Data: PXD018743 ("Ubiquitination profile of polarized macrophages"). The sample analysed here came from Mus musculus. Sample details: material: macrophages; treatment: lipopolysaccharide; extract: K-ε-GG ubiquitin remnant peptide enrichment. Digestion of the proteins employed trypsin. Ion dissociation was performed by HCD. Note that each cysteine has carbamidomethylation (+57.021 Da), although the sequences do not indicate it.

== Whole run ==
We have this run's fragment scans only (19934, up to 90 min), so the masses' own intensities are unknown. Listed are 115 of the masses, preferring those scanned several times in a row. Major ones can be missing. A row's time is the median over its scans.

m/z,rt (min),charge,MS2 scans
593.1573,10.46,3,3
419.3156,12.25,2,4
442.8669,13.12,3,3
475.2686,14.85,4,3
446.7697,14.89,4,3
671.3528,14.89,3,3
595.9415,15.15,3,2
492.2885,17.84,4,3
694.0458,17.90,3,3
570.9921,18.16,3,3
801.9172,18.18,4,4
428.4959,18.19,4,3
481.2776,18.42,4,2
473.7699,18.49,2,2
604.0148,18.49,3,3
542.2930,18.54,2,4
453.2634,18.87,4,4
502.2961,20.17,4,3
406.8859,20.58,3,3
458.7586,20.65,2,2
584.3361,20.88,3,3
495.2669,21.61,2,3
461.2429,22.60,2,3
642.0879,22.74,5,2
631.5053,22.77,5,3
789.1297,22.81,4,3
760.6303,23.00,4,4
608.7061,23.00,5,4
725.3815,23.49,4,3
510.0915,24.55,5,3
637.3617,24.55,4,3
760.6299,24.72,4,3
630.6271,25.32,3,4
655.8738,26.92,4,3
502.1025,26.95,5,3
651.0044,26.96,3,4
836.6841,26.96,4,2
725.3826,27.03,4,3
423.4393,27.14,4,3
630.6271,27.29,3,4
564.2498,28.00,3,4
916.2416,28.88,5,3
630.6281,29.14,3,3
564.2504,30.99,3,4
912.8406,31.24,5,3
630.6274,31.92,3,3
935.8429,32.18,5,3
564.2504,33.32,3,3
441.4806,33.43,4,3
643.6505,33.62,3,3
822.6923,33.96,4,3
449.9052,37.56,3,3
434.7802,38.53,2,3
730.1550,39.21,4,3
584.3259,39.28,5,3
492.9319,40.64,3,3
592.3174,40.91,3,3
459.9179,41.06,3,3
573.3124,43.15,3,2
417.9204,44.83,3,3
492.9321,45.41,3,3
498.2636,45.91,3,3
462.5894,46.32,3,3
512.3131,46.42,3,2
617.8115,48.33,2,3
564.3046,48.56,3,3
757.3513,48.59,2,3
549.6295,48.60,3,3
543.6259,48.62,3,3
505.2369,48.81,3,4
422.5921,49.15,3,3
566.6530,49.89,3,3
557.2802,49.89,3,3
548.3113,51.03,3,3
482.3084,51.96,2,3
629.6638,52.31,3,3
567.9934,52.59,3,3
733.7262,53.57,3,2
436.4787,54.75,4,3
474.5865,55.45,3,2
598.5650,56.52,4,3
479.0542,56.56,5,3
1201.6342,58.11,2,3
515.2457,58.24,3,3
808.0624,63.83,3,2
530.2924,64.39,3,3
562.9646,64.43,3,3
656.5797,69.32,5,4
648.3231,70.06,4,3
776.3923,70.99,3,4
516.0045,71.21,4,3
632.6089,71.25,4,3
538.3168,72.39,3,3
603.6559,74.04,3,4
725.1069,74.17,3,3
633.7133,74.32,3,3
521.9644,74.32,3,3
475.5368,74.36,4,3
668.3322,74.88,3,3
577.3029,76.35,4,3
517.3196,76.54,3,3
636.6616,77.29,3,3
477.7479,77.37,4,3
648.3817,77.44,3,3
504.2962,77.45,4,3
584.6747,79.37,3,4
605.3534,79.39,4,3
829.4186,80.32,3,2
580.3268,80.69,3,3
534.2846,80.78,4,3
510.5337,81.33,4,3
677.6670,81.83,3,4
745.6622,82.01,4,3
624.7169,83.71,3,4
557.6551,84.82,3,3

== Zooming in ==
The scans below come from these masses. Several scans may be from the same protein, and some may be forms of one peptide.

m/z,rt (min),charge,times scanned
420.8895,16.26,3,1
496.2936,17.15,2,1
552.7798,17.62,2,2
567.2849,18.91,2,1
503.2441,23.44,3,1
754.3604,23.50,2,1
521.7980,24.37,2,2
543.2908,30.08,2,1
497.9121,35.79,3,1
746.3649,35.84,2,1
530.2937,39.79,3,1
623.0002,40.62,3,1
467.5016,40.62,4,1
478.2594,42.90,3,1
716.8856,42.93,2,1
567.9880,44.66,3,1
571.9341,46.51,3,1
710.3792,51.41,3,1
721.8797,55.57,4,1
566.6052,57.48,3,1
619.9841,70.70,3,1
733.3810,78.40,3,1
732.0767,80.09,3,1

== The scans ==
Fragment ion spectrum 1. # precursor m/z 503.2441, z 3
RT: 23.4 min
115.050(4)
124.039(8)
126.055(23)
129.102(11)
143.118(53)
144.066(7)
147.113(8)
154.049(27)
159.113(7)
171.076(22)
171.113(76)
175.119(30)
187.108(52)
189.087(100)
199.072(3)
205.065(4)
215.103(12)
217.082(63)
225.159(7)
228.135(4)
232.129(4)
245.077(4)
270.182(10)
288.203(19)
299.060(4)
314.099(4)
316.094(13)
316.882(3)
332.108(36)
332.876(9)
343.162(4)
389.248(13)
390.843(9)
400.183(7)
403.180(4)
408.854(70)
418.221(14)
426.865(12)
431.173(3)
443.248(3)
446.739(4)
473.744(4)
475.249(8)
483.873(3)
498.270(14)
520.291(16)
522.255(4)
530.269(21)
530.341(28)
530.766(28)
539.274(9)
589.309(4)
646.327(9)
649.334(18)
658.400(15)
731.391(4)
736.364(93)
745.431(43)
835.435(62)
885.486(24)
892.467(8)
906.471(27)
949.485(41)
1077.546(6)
Peptide: SEDVQGM(ox)SQK(gg)IR
Confidence: 0.99
Runners-up: none in contention
Source protein: Protein mono-ADP-ribosyltransferase PARP14 (Parp14, Q2EMV9)
Fragment assignments:
| m/z | ion |
|---|---|
| 175.12 | y1 |
| 288.20 | y2 |
| 530.34 | y3 |
| 658.40 | y4 |
| 745.43 | y5 |
| 892.47 | y6 |
| 446.74 | y6^2 |
| 949.49 | y7 |
| 475.25 | y7^2 |
| 1077.55 | y8 |
| 539.27 | y8^2 |
| 646.33 | y10^2 |
| 217.08 | b2 |
| 332.11 | b3 |
| 431.17 | b4 |
| 885.49 | y7-CH4SO |
| 443.25 | y7-CH4SO^2 |
| 530.27 | y8-H2O^2 |
| 530.77 | y8-NH3^2 |
| 199.07 | b2-H2O |
| 314.10 | b3-H2O |
| 189.09 | a2 |
| 403.18 | a4 |
| 343.16 | internal DVQ |
| 400.18 | internal DVQG |

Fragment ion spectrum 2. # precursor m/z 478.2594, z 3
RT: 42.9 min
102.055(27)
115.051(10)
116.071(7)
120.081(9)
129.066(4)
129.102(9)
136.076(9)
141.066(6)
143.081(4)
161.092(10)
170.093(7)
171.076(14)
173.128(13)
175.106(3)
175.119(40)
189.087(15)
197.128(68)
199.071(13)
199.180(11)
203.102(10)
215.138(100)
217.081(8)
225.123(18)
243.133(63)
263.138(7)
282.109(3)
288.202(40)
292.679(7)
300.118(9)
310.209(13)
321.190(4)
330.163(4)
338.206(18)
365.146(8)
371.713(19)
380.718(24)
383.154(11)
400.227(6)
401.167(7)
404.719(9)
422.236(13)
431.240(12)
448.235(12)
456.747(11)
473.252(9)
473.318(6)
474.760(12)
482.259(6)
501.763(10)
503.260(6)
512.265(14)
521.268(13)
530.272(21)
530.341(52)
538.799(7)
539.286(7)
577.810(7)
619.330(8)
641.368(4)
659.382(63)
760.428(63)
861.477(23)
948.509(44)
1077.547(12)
Peptide: ELIESTTEK(gg)LR
Confidence: 0.99
Runners-up: none in contention
Source protein: Protein mono-ADP-ribosyltransferase PARP14 (Parp14, Q2EMV9)
Fragment assignments:
| m/z | ion |
|---|---|
| 175.12 | y1 |
| 288.20 | y2 |
| 530.34 | y3 |
| 659.38 | y4 |
| 760.43 | y5 |
| 380.72 | y5^2 |
| 861.48 | y6 |
| 431.24 | y6^2 |
| 948.51 | y7 |
| 474.76 | y7^2 |
| 1077.55 | y8 |
| 243.13 | b2 |
| 641.37 | y4-H2O |
| 321.19 | y4-H2O^2 |
| 371.71 | y5-H2O^2 |
| 422.24 | y6-H2O^2 |
| 530.27 | y8-H2O^2 |
| 225.12 | b2-H2O |
| 338.21 | b3-H2O |
| 102.06 | a1 |
| 215.14 | a2 |
| 161.09 | internal ST-CO |
| 171.08 | internal ST-H2O |
| 175.11 | internal TT-CO |
| 189.09 | internal ST |
| 199.07 | internal ES-H2O |
| 203.10 | internal TT |
| 217.08 | internal ES |
| 330.16 | internal IES |

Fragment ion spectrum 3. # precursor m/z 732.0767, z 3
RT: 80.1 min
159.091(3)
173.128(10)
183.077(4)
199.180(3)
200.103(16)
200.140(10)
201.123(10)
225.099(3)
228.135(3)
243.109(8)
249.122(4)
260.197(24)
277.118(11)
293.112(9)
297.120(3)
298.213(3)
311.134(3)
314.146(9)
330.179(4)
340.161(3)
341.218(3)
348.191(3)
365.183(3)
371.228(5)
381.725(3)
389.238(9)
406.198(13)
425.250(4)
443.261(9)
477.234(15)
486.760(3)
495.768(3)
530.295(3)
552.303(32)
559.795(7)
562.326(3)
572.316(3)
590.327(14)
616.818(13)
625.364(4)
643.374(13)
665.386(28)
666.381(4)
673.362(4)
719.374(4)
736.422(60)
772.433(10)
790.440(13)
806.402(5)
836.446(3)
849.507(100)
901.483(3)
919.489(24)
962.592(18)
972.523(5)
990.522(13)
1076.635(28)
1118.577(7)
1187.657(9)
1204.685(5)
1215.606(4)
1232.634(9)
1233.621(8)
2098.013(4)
Peptide: LSK(gg)SLFEAQNILAIYELK
Confidence: 0.99
Runners-up: none in contention
Source protein: Protein mono-ADP-ribosyltransferase PARP14 (Parp14, Q2EMV9)
Fragment assignments:
| m/z | ion |
|---|---|
| 260.20 | y2 |
| 389.24 | y3 |
| 552.30 | y4 |
| 665.39 | y5 |
| 736.42 | y6 |
| 849.51 | y7 |
| 425.25 | y7^2 |
| 962.59 | y8 |
| 1076.64 | y9 |
| 1204.69 | y10 |
| 201.12 | b2 |
| 443.26 | b3 |
| 530.30 | b4 |
| 643.37 | b5 |
| 790.44 | b6 |
| 919.49 | b7 |
| 990.52 | b8 |
| 495.77 | b8^2 |
| 1118.58 | b9 |
| 559.80 | b9^2 |
| 1232.63 | b10 |
| 616.82 | b10^2 |
| 673.36 | b11^2 |
| 371.23 | y3-H2O |
| 1187.66 | y10-NH3 |
| 625.36 | b5-H2O |
| 772.43 | b6-H2O |
| 901.48 | b7-H2O |
| 972.52 | b8-H2O |
| 486.76 | b8-H2O^2 |
| 1215.61 | b10-NH3 |
| 173.13 | a2 |
| 200.10 | internal AQ |
| 200.14 | internal NI-CO |
| 228.14 | internal NI |
| 243.11 | internal QN |
| 249.12 | internal FE-CO |
| 277.12 | internal FE |
| 293.11 | internal YE |
| 298.21 | internal ILA |
| 314.15 | internal AQN |
| 330.18 | internal SK(gg) |
| 341.22 | internal NIL |
| 348.19 | internal SLF |
| 406.20 | internal IYE |
| 477.23 | internal SLFE |
| 590.33 | internal K(gg)SLF |

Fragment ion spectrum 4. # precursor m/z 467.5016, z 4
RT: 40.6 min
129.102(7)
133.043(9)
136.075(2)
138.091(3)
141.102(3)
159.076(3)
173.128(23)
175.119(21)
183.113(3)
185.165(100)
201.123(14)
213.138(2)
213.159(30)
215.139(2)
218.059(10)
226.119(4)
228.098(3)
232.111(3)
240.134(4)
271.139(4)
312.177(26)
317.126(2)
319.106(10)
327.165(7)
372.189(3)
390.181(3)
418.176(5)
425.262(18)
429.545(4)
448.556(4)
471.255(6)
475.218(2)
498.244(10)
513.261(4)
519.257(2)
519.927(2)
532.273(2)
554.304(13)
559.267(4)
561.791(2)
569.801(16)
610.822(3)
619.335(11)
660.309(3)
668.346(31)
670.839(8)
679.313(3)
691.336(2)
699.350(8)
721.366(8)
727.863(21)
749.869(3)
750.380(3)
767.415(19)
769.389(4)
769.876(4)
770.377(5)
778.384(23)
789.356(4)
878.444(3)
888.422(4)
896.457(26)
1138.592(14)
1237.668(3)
Peptide: VIVTGCVK(gg)EVNEIHR
Confidence: 0.99
Runners-up: none in contention
Source protein: Protein mono-ADP-ribosyltransferase PARP14 (Parp14, Q2EMV9)
Fragment assignments:
| m/z | ion |
|---|---|
| 175.12 | y1 |
| 312.18 | y2 |
| 425.26 | y3 |
| 554.30 | y4 |
| 668.35 | y5 |
| 767.42 | y6 |
| 896.46 | y7 |
| 1138.59 | y8 |
| 569.80 | y8^2 |
| 1237.67 | y9 |
| 619.34 | y9^2 |
| 699.35 | y10^2 |
| 727.86 | y11^2 |
| 778.38 | y12^2 |
| 519.26 | y12^3 |
| 213.16 | b2 |
| 878.44 | y7-H2O |
| 610.82 | y9-NH3^2 |
| 769.88 | y12-NH3^2 |
| 185.17 | a2 |
| 159.08 | internal TG |
| 173.13 | internal VT-CO |
| 183.11 | internal VT-H2O |
| 201.12 | internal VT |
| 218.06 | internal GC |
| 317.13 | internal GCV |
| 319.11 | internal TGC |
| 372.19 | internal K(gg)E |
| 418.18 | internal VTGC |
| 471.26 | internal VK(gg)E |
| 559.27 | internal GCVK(gg) |
| 133.04 | C(cam) immonium |
| 770.38 | y12-NH3^2+i |

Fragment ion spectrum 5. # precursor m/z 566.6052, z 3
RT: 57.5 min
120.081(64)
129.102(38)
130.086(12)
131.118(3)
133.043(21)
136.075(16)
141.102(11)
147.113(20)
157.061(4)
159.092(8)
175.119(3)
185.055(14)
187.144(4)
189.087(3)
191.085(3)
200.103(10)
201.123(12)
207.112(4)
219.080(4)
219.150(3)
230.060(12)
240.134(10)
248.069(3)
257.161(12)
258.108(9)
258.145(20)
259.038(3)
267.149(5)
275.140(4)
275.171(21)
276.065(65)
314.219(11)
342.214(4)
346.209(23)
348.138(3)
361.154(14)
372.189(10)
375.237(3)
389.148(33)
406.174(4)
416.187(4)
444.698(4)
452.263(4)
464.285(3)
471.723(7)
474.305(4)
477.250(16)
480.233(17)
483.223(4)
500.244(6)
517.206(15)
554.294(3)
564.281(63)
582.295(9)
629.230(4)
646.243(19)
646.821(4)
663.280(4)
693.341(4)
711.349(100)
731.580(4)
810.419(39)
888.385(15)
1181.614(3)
Peptide: CDIQEK(gg)VFSMAQK
Confidence: 0.99
Runners-up: none in contention
Source protein: Protein mono-ADP-ribosyltransferase PARP14 (Parp14, Q2EMV9)
Fragment assignments:
| m/z | ion |
|---|---|
| 147.11 | y1 |
| 275.17 | y2 |
| 346.21 | y3 |
| 477.25 | y4 |
| 564.28 | y5 |
| 711.35 | y6 |
| 810.42 | y7 |
| 276.07 | b2 |
| 389.15 | b3 |
| 517.21 | b4 |
| 646.24 | b5 |
| 888.39 | b6 |
| 444.70 | b6^2 |
| 129.10 | y1-H2O |
| 130.09 | y1-NH3 |
| 257.16 | y2-H2O |
| 258.15 | y2-NH3 |
| 693.34 | y6-H2O |
| 582.30 | y9-H2O^2 |
| 646.82 | y10-NH3^2 |
| 629.23 | b5-NH3 |
| 133.04 | a1 |
| 248.07 | a2 |
| 361.15 | a3 |
| 191.09 | internal SM-CO |
| 200.10 | internal AQ |
| 219.08 | internal SM |
| 258.11 | internal QE |
| 314.22 | internal K(gg)V-CO |
| 342.21 | internal K(gg)V |
| 372.19 | internal EK(gg) |
| 500.24 | internal QEK(gg) |
| 120.08 | F immonium |

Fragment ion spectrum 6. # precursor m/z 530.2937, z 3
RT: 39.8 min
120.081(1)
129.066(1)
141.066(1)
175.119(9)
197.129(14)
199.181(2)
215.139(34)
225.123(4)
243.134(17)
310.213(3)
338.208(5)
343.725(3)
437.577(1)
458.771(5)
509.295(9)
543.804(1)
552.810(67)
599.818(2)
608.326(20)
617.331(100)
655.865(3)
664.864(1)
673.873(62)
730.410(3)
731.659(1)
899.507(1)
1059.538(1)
Compared with scan 2, this peptide measures about 156.10 Da heavier. The peaks in common include scan 2's b2 and y1. Shifted by that mass, divided by the ion's charge: scan 2's y5^2 to 458.77 (y6^2 here), y6^2 to 509.30 (y7^2 here), y7^2 to 552.81 (y8^2 here).
Peptide: ELIESTTEK(gg)LRR
Confidence: 0.99
Runners-up: none in contention
Source protein: Protein mono-ADP-ribosyltransferase PARP14 (Parp14, Q2EMV9)
Fragment assignments:
| m/z | ion |
|---|---|
| 175.12 | y1 |
| 343.73 | y4^2 |
| 458.77 | y6^2 |
| 509.30 | y7^2 |
| 552.81 | y8^2 |
| 617.33 | y9^2 |
| 673.87 | y10^2 |
| 730.41 | y11^2 |
| 243.13 | b2 |
| 899.51 | y6-NH3 |
| 543.80 | y8-H2O^2 |
| 608.33 | y9-H2O^2 |
| 664.86 | y10-H2O^2 |
| 225.12 | b2-H2O |
| 338.21 | b3-H2O |
| 215.14 | a2 |

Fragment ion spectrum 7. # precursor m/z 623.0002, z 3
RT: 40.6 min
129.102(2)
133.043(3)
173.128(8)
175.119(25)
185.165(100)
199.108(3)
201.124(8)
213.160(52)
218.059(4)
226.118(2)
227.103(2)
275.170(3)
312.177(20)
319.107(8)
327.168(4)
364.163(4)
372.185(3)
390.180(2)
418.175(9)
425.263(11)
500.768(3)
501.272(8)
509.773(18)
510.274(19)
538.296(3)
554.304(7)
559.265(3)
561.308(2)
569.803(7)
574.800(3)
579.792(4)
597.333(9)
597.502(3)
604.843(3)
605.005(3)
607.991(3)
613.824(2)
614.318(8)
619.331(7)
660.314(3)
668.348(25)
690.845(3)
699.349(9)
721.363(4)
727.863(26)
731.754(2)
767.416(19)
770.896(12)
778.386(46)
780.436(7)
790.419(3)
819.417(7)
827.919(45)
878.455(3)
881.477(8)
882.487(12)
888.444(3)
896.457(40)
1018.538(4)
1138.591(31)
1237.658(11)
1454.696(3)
The same neutral mass as scan 4, at another charge and at about the same time. Recurring here: that scan's y7, y8, y8^2, y9, y9^2, y10^2, y11^2 and y12^2.
Peptide: VIVTGCVK(gg)EVNEIHR
Confidence: 0.99
Runners-up: none in contention
Source protein: Protein mono-ADP-ribosyltransferase PARP14 (Parp14, Q2EMV9)
Fragment assignments:
| m/z | ion |
|---|---|
| 175.12 | y1 |
| 312.18 | y2 |
| 425.26 | y3 |
| 554.30 | y4 |
| 668.35 | y5 |
| 767.42 | y6 |
| 896.46 | y7 |
| 1138.59 | y8 |
| 569.80 | y8^2 |
| 1237.66 | y9 |
| 619.33 | y9^2 |
| 699.35 | y10^2 |
| 727.86 | y11^2 |
| 778.39 | y12^2 |
| 827.92 | y13^2 |
| 213.16 | b2 |
| 878.46 | y7-H2O |
| 690.85 | y10-NH3^2 |
| 185.17 | a2 |
| 173.13 | internal VT-CO |
| 201.12 | internal VT |
| 218.06 | internal GC |
| 319.11 | internal TGC |
| 372.19 | internal K(gg)E |
| 418.18 | internal VTGC |
| 559.27 | internal GCVK(gg) |
| 133.04 | C(cam) immonium |

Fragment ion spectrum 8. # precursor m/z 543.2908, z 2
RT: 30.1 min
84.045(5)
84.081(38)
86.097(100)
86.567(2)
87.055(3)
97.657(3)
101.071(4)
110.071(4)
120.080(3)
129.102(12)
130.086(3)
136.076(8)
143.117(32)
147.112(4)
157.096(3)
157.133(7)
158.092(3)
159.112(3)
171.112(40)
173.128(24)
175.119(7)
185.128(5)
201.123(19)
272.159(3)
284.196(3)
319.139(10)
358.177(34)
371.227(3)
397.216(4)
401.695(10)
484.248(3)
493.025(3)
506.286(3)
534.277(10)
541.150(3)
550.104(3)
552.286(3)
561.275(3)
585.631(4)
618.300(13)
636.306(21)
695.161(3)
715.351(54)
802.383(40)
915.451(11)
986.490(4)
Peptide: VAISPGK(gg)HY
Confidence: 0.99
Runners-up: none in contention
Source protein: Protein mono-ADP-ribosyltransferase PARP14 (Parp14, Q2EMV9)
Fragment assignments:
| m/z | ion |
|---|---|
| 319.14 | y2 |
| 561.28 | y3 |
| 618.30 | y4 |
| 715.35 | y5 |
| 358.18 | y5^2 |
| 802.38 | y6 |
| 401.70 | y6^2 |
| 171.11 | b2 |
| 284.20 | b3 |
| 371.23 | b4 |
| 143.12 | a2 |
| 534.28 | p-H2O^2 |
| 157.13 | internal AI-CO |
| 173.13 | internal IS-CO |
| 185.13 | internal AI |
| 201.12 | internal IS |
| 272.16 | internal AIS |
| 397.22 | internal PGK(gg) |
| 484.25 | internal SPGK(gg) |
| 86.10 | L/I immonium |
| 110.07 | H immonium |
| 136.08 | Y immonium |

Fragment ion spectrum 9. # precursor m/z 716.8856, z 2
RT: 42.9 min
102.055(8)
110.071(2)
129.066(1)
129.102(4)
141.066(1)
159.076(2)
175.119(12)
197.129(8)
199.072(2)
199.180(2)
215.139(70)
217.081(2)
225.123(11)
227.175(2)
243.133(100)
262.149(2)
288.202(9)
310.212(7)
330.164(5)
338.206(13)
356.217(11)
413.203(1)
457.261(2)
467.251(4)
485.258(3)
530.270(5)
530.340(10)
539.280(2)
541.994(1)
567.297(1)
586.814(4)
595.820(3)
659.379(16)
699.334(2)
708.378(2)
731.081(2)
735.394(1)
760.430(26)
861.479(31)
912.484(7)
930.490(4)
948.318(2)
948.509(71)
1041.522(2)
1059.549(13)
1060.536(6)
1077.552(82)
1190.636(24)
Same neutral mass as scan 2, in a different charge state and at about the same time. The peaks in common include that scan's y1, y2, y3, y4, y5, y6, y7 and y8.
Peptide: ELIESTTEK(gg)LR
Confidence: 0.99
Runners-up: none in contention
Source protein: Protein mono-ADP-ribosyltransferase PARP14 (Parp14, Q2EMV9)
Fragment assignments:
| m/z | ion |
|---|---|
| 175.12 | y1 |
| 288.20 | y2 |
| 530.34 | y3 |
| 659.38 | y4 |
| 760.43 | y5 |
| 861.48 | y6 |
| 948.51 | y7 |
| 1077.55 | y8 |
| 539.28 | y8^2 |
| 1190.64 | y9 |
| 595.82 | y9^2 |
| 243.13 | b2 |
| 356.22 | b3 |
| 485.26 | b4 |
| 930.49 | y7-H2O |
| 1059.55 | y8-H2O |
| 530.27 | y8-H2O^2 |
| 586.81 | y9-H2O^2 |
| 225.12 | b2-H2O |
| 338.21 | b3-H2O |
| 467.25 | b4-H2O |
| 102.06 | a1 |
| 215.14 | a2 |
| 457.26 | a4 |
| 199.07 | internal ES-H2O |
| 199.18 | internal LI-CO |
| 217.08 | internal ES |
| 227.18 | internal LI |
| 330.16 | internal IES |

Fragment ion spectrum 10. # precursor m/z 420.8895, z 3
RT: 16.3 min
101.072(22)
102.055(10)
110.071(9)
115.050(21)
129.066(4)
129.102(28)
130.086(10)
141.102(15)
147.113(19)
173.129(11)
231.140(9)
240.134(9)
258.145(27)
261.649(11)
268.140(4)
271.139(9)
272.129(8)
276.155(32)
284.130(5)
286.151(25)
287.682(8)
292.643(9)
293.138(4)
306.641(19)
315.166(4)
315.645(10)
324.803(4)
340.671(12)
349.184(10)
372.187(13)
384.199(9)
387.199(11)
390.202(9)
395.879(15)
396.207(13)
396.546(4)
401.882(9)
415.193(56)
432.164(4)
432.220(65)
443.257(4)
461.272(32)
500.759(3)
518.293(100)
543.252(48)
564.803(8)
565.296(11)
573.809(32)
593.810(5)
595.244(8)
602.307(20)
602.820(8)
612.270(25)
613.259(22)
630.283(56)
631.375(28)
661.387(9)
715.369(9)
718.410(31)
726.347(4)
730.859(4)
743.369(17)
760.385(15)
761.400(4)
Peptide: REEQSLK(gg)EK
Confidence: 0.99
Runners-up: none in contention
Source protein: Protein mono-ADP-ribosyltransferase PARP14 (Parp14, Q2EMV9)
Fragment assignments:
| m/z | ion |
|---|---|
| 147.11 | y1 |
| 276.16 | y2 |
| 518.29 | y3 |
| 631.38 | y4 |
| 718.41 | y5 |
| 286.15 | b2 |
| 415.19 | b3 |
| 543.25 | b4 |
| 272.13 | b4^2 |
| 630.28 | b5 |
| 315.65 | b5^2 |
| 743.37 | b6 |
| 372.19 | b6^2 |
| 129.10 | y1-H2O |
| 130.09 | y1-NH3 |
| 258.15 | y2-H2O |
| 268.14 | b2-H2O |
| 612.27 | b5-H2O |
| 613.26 | b5-NH3 |
| 306.64 | b5-H2O^2 |
| 726.35 | b6-NH3 |
| 387.20 | a3 |
| 715.37 | a6 |
| 443.26 | internal SLK(gg) |
| 101.07 | Q immonium |
| 102.06 | E immonium |

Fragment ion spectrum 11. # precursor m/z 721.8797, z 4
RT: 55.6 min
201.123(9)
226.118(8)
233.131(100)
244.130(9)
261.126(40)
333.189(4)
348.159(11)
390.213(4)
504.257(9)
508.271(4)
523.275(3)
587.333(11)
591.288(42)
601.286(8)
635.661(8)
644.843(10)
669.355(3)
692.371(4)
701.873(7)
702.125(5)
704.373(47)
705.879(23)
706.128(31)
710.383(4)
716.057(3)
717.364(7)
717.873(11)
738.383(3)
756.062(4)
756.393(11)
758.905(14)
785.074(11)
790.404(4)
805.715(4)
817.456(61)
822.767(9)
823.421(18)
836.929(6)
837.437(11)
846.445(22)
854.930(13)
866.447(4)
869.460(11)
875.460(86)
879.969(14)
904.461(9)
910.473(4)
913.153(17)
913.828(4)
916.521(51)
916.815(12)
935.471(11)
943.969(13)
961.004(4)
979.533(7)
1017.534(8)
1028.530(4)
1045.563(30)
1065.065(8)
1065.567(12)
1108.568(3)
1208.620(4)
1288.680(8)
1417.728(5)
Peptide: M(ox)LSALSHK(gg)QIEVEDKEVLISNGWK
Confidence: 0.99
Runners-up: none in contention
Source protein: Protein mono-ADP-ribosyltransferase PARP14 (Parp14, Q2EMV9)
Fragment assignments:
| m/z | ion |
|---|---|
| 333.19 | y2 |
| 390.21 | y3 |
| 504.26 | y4 |
| 591.29 | y5 |
| 704.37 | y6 |
| 817.46 | y7 |
| 916.52 | y8 |
| 1045.56 | y9 |
| 587.33 | y10^2 |
| 1288.68 | y11 |
| 644.84 | y11^2 |
| 1417.73 | y12 |
| 758.91 | y13^2 |
| 823.42 | y14^2 |
| 879.97 | y15^2 |
| 1065.07 | y17^2 |
| 710.38 | y17^3 |
| 756.06 | y18^3 |
| 785.07 | y19^3 |
| 822.77 | y20^3 |
| 846.45 | y21^3 |
| 875.46 | y22^3 |
| 913.15 | y23^3 |
| 261.13 | b2 |
| 348.16 | b3 |
| 1028.53 | y9-NH3 |
| 935.47 | y16-NH3^2 |
| 692.37 | b7-CH4SO |
| 1108.57 | b9-H2O |
| 233.13 | a2 |
| 705.88 | p-CH4SO^4 |
| 717.36 | p-H2O^4 |
| 201.12 | internal LS |
| 244.13 | internal DK |
| 706.13 | p-CH4SO^4+i |
| 756.39 | y18^3+i |
| 1065.57 | y17^2+i |

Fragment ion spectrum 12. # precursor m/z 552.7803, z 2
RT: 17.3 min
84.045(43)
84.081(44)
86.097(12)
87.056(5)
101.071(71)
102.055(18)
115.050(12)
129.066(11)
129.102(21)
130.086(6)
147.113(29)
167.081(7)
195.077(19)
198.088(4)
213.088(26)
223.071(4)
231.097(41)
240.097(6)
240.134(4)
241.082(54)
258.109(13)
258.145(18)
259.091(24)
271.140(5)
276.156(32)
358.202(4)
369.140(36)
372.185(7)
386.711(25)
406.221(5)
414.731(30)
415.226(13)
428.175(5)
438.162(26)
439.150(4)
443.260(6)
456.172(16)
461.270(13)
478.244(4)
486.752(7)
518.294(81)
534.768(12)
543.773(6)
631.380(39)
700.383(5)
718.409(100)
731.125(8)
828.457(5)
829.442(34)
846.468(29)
Relative to scan 10, the neutral mass is about 156.10 Da lighter. Recurring here: that scan's y1, y2, y3, y4 and y5. Shifted by that mass: that scan's b3 to 259.09 (b2 here).
Peptide: EEQSLK(gg)EK
Confidence: 0.99
Runners-up: none in contention
Source protein: Protein mono-ADP-ribosyltransferase PARP14 (Parp14, Q2EMV9)
Fragment assignments:
| m/z | ion |
|---|---|
| 147.11 | y1 |
| 276.16 | y2 |
| 518.29 | y3 |
| 631.38 | y4 |
| 718.41 | y5 |
| 846.47 | y6 |
| 259.09 | b2 |
| 129.10 | y1-H2O |
| 130.09 | y1-NH3 |
| 258.15 | y2-H2O |
| 828.46 | y6-H2O |
| 829.44 | y6-NH3 |
| 414.73 | y6-H2O^2 |
| 415.23 | y6-NH3^2 |
| 241.08 | b2-H2O |
| 369.14 | b3-H2O |
| 456.17 | b4-H2O |
| 102.06 | a1 |
| 231.10 | a2 |
| 543.77 | p-H2O^2 |
| 240.10 | internal EQ-H2O |
| 258.11 | internal EQ |
| 372.19 | internal K(gg)E |
| 443.26 | internal SLK(gg) |
| 84.05 | E-H2O immonium |
| 84.08 | K-NH3 immonium |
| 86.10 | L/I immonium |
| 101.07 | Q immonium |

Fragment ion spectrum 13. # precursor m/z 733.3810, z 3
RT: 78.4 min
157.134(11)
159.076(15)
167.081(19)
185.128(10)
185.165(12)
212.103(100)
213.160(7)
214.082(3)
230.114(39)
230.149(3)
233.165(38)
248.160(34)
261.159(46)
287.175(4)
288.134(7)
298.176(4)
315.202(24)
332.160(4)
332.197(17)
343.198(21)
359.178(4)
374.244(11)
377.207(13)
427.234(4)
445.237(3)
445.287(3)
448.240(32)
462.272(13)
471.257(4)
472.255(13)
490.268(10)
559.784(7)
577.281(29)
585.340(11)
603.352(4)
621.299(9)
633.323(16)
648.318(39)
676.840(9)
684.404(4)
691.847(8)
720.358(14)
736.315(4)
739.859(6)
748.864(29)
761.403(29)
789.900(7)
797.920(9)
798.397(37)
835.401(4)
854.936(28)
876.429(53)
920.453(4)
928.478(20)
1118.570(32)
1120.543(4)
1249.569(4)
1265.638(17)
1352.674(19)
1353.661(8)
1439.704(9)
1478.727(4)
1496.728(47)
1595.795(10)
Peptide: GTALFLVGSSFK(gg)DLAEAETK
Confidence: 0.99
Runners-up: none in contention
Source protein: Protein mono-ADP-ribosyltransferase PARP14 (Parp14, Q2EMV9)
Fragment assignments:
| m/z | ion |
|---|---|
| 248.16 | y2 |
| 377.21 | y3 |
| 448.24 | y4 |
| 577.28 | y5 |
| 648.32 | y6 |
| 761.40 | y7 |
| 876.43 | y8 |
| 1118.57 | y9 |
| 559.78 | y9^2 |
| 1265.64 | y10 |
| 633.32 | y10^2 |
| 1352.67 | y11 |
| 676.84 | y11^2 |
| 1439.70 | y12 |
| 720.36 | y12^2 |
| 1496.73 | y13 |
| 748.86 | y13^2 |
| 1595.80 | y14 |
| 798.40 | y14^2 |
| 854.94 | y15^2 |
| 928.48 | y16^2 |
| 159.08 | b2 |
| 230.11 | b3 |
| 343.20 | b4 |
| 490.27 | b5 |
| 603.35 | b6 |
| 230.15 | y2-H2O |
| 1478.73 | y13-H2O |
| 739.86 | y13-H2O^2 |
| 212.10 | b3-H2O |
| 472.26 | b5-H2O |
| 585.34 | b6-H2O |
| 684.40 | b7-H2O |
| 315.20 | a4 |
| 462.27 | a5 |
| 157.13 | internal AL-CO |
| 185.13 | internal AL |
| 185.17 | internal LV-CO |
| 213.16 | internal LV |
| 233.17 | internal LF-CO |
| 261.16 | internal LF |
| 332.20 | internal ALF |
| 374.24 | internal LFL |
| 471.26 | internal K(gg)DL |

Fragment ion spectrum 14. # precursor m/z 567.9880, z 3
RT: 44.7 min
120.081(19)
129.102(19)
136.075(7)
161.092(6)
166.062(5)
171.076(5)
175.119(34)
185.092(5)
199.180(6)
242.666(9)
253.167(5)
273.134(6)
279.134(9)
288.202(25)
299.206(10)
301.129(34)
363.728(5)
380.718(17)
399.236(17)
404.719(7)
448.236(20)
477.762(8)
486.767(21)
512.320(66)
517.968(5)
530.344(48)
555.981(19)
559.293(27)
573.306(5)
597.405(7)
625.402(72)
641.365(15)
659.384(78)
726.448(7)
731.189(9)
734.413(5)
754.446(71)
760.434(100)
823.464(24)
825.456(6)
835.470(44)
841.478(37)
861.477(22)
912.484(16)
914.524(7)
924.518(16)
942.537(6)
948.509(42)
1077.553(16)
Compared with scan 9, this peptide measures about 269.19 Da heavier. Recurring here: scan 9's y1, y2, y3, y4, y5, y6, y7 and y8. Shifted by that mass: that scan's b2 to 512.32 (b4 here), b3 to 625.40 (b5 here), b4 to 754.45 (b6 here).
Peptide: IRELIESTTEK(gg)LR
Confidence: 0.99
Runners-up: none in contention
Source protein: Protein mono-ADP-ribosyltransferase PARP14 (Parp14, Q2EMV9)
Fragment assignments:
| m/z | ion |
|---|---|
| 175.12 | y1 |
| 288.20 | y2 |
| 530.34 | y3 |
| 659.38 | y4 |
| 760.43 | y5 |
| 380.72 | y5^2 |
| 861.48 | y6 |
| 948.51 | y7 |
| 1077.55 | y8 |
| 399.24 | b3 |
| 512.32 | b4 |
| 625.40 | b5 |
| 754.45 | b6 |
| 841.48 | b7 |
| 942.54 | b8 |
| 641.37 | y4-H2O |
| 253.17 | b2-NH3 |
| 823.46 | b7-H2O |
| 924.52 | b8-H2O |
| 597.41 | a5 |
| 726.45 | a6 |

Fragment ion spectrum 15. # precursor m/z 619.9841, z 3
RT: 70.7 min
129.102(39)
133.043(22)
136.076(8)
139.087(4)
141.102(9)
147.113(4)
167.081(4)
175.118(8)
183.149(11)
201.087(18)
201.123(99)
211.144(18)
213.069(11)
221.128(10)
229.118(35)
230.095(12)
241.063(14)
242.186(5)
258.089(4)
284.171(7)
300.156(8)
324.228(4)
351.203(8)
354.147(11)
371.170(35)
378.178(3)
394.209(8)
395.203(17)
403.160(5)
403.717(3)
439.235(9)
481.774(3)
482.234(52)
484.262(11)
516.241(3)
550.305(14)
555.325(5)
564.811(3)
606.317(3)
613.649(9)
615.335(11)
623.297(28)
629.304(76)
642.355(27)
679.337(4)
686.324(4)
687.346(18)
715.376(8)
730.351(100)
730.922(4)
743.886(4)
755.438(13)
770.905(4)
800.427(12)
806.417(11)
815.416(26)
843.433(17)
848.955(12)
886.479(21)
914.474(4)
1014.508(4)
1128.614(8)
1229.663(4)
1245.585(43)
Peptide: DLAEAETK(gg)MLSALSHK
Confidence: 0.99
Runners-up: none in contention
Source protein: Protein mono-ADP-ribosyltransferase PARP14 (Parp14, Q2EMV9)
Fragment assignments:
| m/z | ion |
|---|---|
| 147.11 | y1 |
| 284.17 | y2 |
| 555.33 | y5 |
| 642.36 | y6 |
| 755.44 | y7 |
| 886.48 | y8 |
| 1128.61 | y9 |
| 564.81 | y9^2 |
| 1229.66 | y10 |
| 615.34 | y10^2 |
| 715.38 | y12^2 |
| 815.42 | y14^2 |
| 229.12 | b2 |
| 300.16 | b3 |
| 129.10 | y1-H2O |
| 806.42 | y14-H2O^2 |
| 201.12 | a2 |

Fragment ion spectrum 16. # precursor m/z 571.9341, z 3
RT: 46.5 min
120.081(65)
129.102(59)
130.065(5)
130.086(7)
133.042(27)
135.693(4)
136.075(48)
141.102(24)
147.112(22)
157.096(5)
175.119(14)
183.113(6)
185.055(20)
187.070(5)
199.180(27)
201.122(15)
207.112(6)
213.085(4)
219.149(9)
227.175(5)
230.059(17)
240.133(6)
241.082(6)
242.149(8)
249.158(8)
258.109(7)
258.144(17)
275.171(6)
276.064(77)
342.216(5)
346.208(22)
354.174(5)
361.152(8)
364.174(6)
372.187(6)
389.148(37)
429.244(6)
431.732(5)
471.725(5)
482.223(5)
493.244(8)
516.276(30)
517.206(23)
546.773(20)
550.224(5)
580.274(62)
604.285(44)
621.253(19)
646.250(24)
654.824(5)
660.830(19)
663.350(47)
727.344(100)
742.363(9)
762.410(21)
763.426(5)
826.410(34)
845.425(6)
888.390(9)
Against scan 5, the neutral mass is about 15.99 Da heavier. Shared peaks include scan 5's b2, b3, b4, b5, b6, y1, y2 and y3. Shifted by that mass: scan 5's y4 to 493.24, y5 to 580.27, y6 to 727.34, y7 to 826.41.
Peptide: CDIQEK(gg)VFSM(ox)AQK
Confidence: 0.99
Runners-up: none in contention
Source protein: Protein mono-ADP-ribosyltransferase PARP14 (Parp14, Q2EMV9)
Fragment assignments:
| m/z | ion |
|---|---|
| 147.11 | y1 |
| 275.17 | y2 |
| 346.21 | y3 |
| 493.24 | y4 |
| 580.27 | y5 |
| 727.34 | y6 |
| 364.17 | y6^2 |
| 826.41 | y7 |
| 276.06 | b2 |
| 389.15 | b3 |
| 517.21 | b4 |
| 646.25 | b5 |
| 888.39 | b6 |
| 129.10 | y1-H2O |
| 130.09 | y1-NH3 |
| 258.14 | y2-NH3 |
| 429.24 | y4-CH4SO |
| 516.28 | y5-CH4SO |
| 762.41 | y7-CH4SO |
| 133.04 | a1 |
| 361.15 | a3 |
| 242.15 | internal IQ |
| 258.11 | internal QE |
| 342.22 | internal K(gg)V |
| 354.17 | internal EK(gg)-H2O |
| 372.19 | internal EK(gg) |
| 120.08 | F immonium |

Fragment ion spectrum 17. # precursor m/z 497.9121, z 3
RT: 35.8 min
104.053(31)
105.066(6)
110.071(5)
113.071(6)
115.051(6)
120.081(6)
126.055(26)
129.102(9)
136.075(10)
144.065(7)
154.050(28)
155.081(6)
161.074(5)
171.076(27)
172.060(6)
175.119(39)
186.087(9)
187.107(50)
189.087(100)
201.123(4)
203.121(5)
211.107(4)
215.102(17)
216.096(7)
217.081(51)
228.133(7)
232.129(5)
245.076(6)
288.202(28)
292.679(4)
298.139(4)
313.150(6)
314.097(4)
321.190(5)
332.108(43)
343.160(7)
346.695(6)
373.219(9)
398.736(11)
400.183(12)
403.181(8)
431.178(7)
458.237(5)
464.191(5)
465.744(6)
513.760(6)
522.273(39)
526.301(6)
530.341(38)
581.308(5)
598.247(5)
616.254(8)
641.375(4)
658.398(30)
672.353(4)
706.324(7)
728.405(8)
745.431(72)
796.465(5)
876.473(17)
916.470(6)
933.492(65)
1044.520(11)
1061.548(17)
Against scan 1, this peptide measures about 16.00 Da lighter. Shared peaks include that scan's b2, b3, b4, y1, y2, y3, y4 and y5. Moved by the same mass: that scan's y6 to 876.47, y7 to 933.49, y8 to 1061.55.
Peptide: SEDVQGMSQK(gg)IR
Confidence: 0.99
Runners-up: none in contention
Source protein: Protein mono-ADP-ribosyltransferase PARP14 (Parp14, Q2EMV9)
Fragment assignments:
| m/z | ion |
|---|---|
| 175.12 | y1 |
| 288.20 | y2 |
| 530.34 | y3 |
| 658.40 | y4 |
| 745.43 | y5 |
| 373.22 | y5^2 |
| 876.47 | y6 |
| 933.49 | y7 |
| 1061.55 | y8 |
| 217.08 | b2 |
| 332.11 | b3 |
| 431.18 | b4 |
| 616.25 | b6 |
| 641.38 | y4-NH3 |
| 321.19 | y4-NH3^2 |
| 728.41 | y5-NH3 |
| 916.47 | y7-NH3 |
| 1044.52 | y8-NH3 |
| 522.27 | y8-H2O^2 |
| 314.10 | b3-H2O |
| 598.25 | b6-H2O |
| 189.09 | a2 |
| 403.18 | a4 |
| 186.09 | internal QG |
| 187.11 | internal DV-CO |
| 215.10 | internal DV |
| 216.10 | internal SQ |
| 228.13 | internal VQ |
| 245.08 | internal ED |
| 343.16 | internal DVQ |
| 400.18 | internal DVQG |
| 458.24 | internal SQK(gg) |
| 104.05 | M immonium |

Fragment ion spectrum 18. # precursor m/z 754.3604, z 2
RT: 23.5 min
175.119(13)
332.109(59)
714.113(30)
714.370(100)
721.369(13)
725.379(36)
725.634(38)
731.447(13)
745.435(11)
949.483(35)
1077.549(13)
Same neutral mass as scan 1, in a different charge state and at about the same time. The peaks in common include scan 1's b3, y1, y5, y7 and y8.
Peptide: SEDVQGM(ox)SQK(gg)IR
Confidence: 0.90
Runners-up: none in contention
Source protein: Protein mono-ADP-ribosyltransferase PARP14 (Parp14, Q2EMV9)
Fragment assignments:
| m/z | ion |
|---|---|
| 175.12 | y1 |
| 745.44 | y5 |
| 949.48 | y7 |
| 1077.55 | y8 |
| 332.11 | b3 |

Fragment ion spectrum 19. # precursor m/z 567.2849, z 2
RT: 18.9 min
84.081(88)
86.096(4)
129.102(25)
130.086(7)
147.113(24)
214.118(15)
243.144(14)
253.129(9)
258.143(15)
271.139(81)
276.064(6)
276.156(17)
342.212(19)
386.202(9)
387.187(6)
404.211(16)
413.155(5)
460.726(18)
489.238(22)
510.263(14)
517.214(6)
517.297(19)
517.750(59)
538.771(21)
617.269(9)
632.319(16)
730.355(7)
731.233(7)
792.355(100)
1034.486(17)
Peptide: VK(gg)CDIQEK
Confidence: 0.99
Runners-up: none in contention
Source protein: Protein mono-ADP-ribosyltransferase PARP14 (Parp14, Q2EMV9)
Fragment assignments:
| m/z | ion |
|---|---|
| 147.11 | y1 |
| 276.16 | y2 |
| 404.21 | y3 |
| 517.30 | y4 |
| 632.32 | y5 |
| 792.36 | y6 |
| 1034.49 | y7 |
| 517.75 | y7^2 |
| 342.21 | b2 |
| 617.27 | b4 |
| 730.36 | b5 |
| 129.10 | y1-H2O |
| 130.09 | y1-NH3 |
| 258.14 | y2-H2O |
| 386.20 | y3-H2O |
| 387.19 | y3-NH3 |
| 276.06 | internal CD |
| 84.08 | K-NH3 immonium |
| 86.10 | L/I immonium |

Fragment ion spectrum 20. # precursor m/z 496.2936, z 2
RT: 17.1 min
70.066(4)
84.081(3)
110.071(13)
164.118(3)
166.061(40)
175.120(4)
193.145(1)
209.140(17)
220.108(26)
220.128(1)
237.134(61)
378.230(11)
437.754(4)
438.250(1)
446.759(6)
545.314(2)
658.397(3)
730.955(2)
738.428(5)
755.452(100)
Peptide: VHPLQK(gg)R
Confidence: 0.99
Runners-up: none in contention
Source protein: Protein mono-ADP-ribosyltransferase PARP14 (Parp14, Q2EMV9)
Fragment assignments:
| m/z | ion |
|---|---|
| 175.12 | y1 |
| 545.31 | y3 |
| 658.40 | y4 |
| 755.45 | y5 |
| 378.23 | y5^2 |
| 446.76 | y6^2 |
| 237.13 | b2 |
| 738.43 | y5-NH3 |
| 438.25 | y6-NH3^2 |
| 209.14 | a2 |
| 70.07 | P immonium |
| 110.07 | H immonium |

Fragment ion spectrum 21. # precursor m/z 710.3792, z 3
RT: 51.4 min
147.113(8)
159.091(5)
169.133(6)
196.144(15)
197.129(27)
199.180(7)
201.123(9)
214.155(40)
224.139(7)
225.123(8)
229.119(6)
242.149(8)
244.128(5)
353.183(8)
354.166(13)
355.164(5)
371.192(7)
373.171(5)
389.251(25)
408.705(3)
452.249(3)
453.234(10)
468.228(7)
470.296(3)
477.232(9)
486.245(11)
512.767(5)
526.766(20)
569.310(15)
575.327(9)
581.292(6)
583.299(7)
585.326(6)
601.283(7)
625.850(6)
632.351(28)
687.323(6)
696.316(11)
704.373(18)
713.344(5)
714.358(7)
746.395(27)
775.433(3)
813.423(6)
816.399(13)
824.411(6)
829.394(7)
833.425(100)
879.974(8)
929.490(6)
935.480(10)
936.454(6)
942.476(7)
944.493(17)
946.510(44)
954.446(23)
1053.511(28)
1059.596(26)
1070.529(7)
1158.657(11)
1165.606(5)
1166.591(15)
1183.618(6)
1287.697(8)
Peptide: QIEVEDKEVLISNGWK(gg)K
Confidence: 0.99
Runners-up: none in contention
Source protein: Protein mono-ADP-ribosyltransferase PARP14 (Parp14, Q2EMV9)
Fragment assignments:
| m/z | ion |
|---|---|
| 147.11 | y1 |
| 389.25 | y2 |
| 575.33 | y3 |
| 632.35 | y4 |
| 746.40 | y5 |
| 833.43 | y6 |
| 946.51 | y7 |
| 1059.60 | y8 |
| 1158.66 | y9 |
| 1287.70 | y10 |
| 879.97 | y14^2 |
| 944.49 | y15^2 |
| 242.15 | b2 |
| 371.19 | b3 |
| 1070.53 | b9 |
| 1183.62 | b10 |
| 816.40 | y6-NH3 |
| 408.71 | y6-NH3^2 |
| 929.49 | y7-NH3 |
| 935.48 | y15-H2O^2 |
| 224.14 | b2-H2O |
| 225.12 | b2-NH3 |
| 353.18 | b3-H2O |
| 354.17 | b3-NH3 |
| 452.25 | b4-H2O |
| 453.23 | b4-NH3 |
| 581.29 | b5-H2O |
| 696.32 | b6-H2O |
| 824.41 | b7-H2O |
| 954.45 | b8-NH3 |
| 477.23 | b8-H2O^2 |
| 1053.51 | b9-NH3 |
| 526.77 | b9-H2O^2 |
| 1165.61 | b10-H2O |
| 1166.59 | b10-NH3 |
| 214.16 | a2 |
| 704.37 | p-H2O^3 |
| 201.12 | internal IS |
| 229.12 | internal EV |
| 244.13 | internal DK |
| 373.17 | internal EDK |
| 470.30 | internal KEVL |
| 486.25 | internal GWK(gg) |
| 159.09 | W immonium |

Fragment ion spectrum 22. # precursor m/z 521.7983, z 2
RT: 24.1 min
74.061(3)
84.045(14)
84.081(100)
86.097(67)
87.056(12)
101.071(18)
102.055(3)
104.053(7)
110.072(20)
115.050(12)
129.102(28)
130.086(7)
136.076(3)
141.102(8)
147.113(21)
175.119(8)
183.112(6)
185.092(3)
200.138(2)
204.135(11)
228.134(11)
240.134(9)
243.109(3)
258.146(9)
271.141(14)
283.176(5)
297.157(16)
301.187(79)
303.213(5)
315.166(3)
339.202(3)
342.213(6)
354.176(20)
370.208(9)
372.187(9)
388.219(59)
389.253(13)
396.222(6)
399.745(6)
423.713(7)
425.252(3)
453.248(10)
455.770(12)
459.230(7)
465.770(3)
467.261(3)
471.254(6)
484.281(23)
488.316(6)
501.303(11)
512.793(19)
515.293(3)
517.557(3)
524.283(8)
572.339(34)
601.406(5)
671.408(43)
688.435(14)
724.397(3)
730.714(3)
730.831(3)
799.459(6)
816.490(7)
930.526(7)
Peptide: EK(gg)VAISPGK
Confidence: 0.99
Runners-up: none in contention
Source protein: Protein mono-ADP-ribosyltransferase PARP14 (Parp14, Q2EMV9)
Fragment assignments:
| m/z | ion |
|---|---|
| 147.11 | y1 |
| 204.14 | y2 |
| 301.19 | y3 |
| 388.22 | y4 |
| 501.30 | y5 |
| 572.34 | y6 |
| 671.41 | y7 |
| 372.19 | b2 |
| 471.25 | b3 |
| 129.10 | y1-H2O |
| 130.09 | y1-NH3 |
| 283.18 | y3-H2O |
| 370.21 | y4-H2O |
| 484.28 | y5-NH3 |
| 354.18 | b2-H2O |
| 453.25 | b3-H2O |
| 524.28 | b4-H2O |
| 724.40 | b6-H2O |
| 102.06 | a1 |
| 512.79 | p-H2O^2 |
| 185.09 | internal SP |
| 342.21 | internal K(gg)V |
| 84.05 | E-H2O immonium |
| 84.08 | K-NH3 immonium |
| 86.10 | L/I immonium |

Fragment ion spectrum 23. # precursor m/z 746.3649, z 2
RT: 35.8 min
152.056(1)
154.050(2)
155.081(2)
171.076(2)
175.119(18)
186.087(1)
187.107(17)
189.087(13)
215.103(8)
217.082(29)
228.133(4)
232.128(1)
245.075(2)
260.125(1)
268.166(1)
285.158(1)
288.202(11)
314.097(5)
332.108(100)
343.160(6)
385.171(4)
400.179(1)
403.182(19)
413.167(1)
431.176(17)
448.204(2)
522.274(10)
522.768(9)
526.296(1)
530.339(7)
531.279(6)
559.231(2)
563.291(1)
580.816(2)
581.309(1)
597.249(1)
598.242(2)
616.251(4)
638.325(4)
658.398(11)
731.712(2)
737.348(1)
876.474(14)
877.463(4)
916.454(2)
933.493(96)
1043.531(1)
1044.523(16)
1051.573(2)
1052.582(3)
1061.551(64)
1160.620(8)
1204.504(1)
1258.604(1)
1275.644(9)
Same neutral mass as scan 17, at another charge and at about the same time. The peaks in common include scan 17's b6, y1, y2, y3, y4, y6, y7 and y8.
Peptide: SEDVQGMSQK(gg)IR
Confidence: 0.99
Runners-up: none in contention
Source protein: Protein mono-ADP-ribosyltransferase PARP14 (Parp14, Q2EMV9)
Fragment assignments:
| m/z | ion |
|---|---|
| 175.12 | y1 |
| 288.20 | y2 |
| 530.34 | y3 |
| 658.40 | y4 |
| 876.47 | y6 |
| 933.49 | y7 |
| 1061.55 | y8 |
| 531.28 | y8^2 |
| 1160.62 | y9 |
| 580.82 | y9^2 |
| 1275.64 | y10 |
| 638.33 | y10^2 |
| 217.08 | b2 |
| 332.11 | b3 |
| 431.18 | b4 |
| 559.23 | b5 |
| 616.25 | b6 |
| 1043.53 | y8-H2O |
| 1044.52 | y8-NH3 |
| 522.27 | y8-H2O^2 |
| 522.77 | y8-NH3^2 |
| 314.10 | b3-H2O |
| 413.17 | b4-H2O |
| 598.24 | b6-H2O |
| 189.09 | a2 |
| 403.18 | a4 |
| 186.09 | internal QG |
| 187.11 | internal DV-CO |
| 215.10 | internal DV |
| 228.13 | internal VQ |
| 245.08 | internal ED |
| 343.16 | internal DVQ |
| 400.18 | internal DVQG |

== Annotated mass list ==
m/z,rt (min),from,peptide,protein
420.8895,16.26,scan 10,REEQSLK(gg)EK,Parp14
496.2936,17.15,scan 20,VHPLQK(gg)R,Parp14
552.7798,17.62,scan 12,EEQSLK(gg)EK,Parp14
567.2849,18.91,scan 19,VK(gg)CDIQEK,Parp14
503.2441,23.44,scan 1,SEDVQGM(ox)SQK(gg)IR,Parp14
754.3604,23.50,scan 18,SEDVQGM(ox)SQK(gg)IR,Parp14
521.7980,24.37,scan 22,EK(gg)VAISPGK,Parp14
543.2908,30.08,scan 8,VAISPGK(gg)HY,Parp14
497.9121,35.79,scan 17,SEDVQGMSQK(gg)IR,Parp14
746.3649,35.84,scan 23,SEDVQGMSQK(gg)IR,Parp14
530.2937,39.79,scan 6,ELIESTTEK(gg)LRR,Parp14
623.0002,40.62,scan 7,VIVTGCVK(gg)EVNEIHR,Parp14
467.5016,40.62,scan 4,VIVTGCVK(gg)EVNEIHR,Parp14
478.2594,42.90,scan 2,ELIESTTEK(gg)LR,Parp14
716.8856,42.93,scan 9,ELIESTTEK(gg)LR,Parp14
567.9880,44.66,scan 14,IRELIESTTEK(gg)LR,Parp14
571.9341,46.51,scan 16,CDIQEK(gg)VFSM(ox)AQK,Parp14
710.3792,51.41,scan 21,QIEVEDKEVLISNGWK(gg)K,Parp14
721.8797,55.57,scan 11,M(ox)LSALSHK(gg)QIEVEDKEVLISNGWK,Parp14
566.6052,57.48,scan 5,CDIQEK(gg)VFSMAQK,Parp14
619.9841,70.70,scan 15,DLAEAETK(gg)MLSALSHK,Parp14
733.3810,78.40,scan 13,GTALFLVGSSFK(gg)DLAEAETK,Parp14
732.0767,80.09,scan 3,LSK(gg)SLFEAQNILAIYELK,Parp14

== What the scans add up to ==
- Scans 1, 2, 3, 4, 5, 6, 7, 8, 9, 10, 11, 12, 13, 14, 15, 16, 17, 18, 19, 20, 21, 22 and 23: 17 peptides of Protein mono-ADP-ribosyltransferase PARP14 (Parp14, Q2EMV9). These scans cover residues 437-477, 518-532, 552-614, 616-622 and 643-657 of its 1817 residues.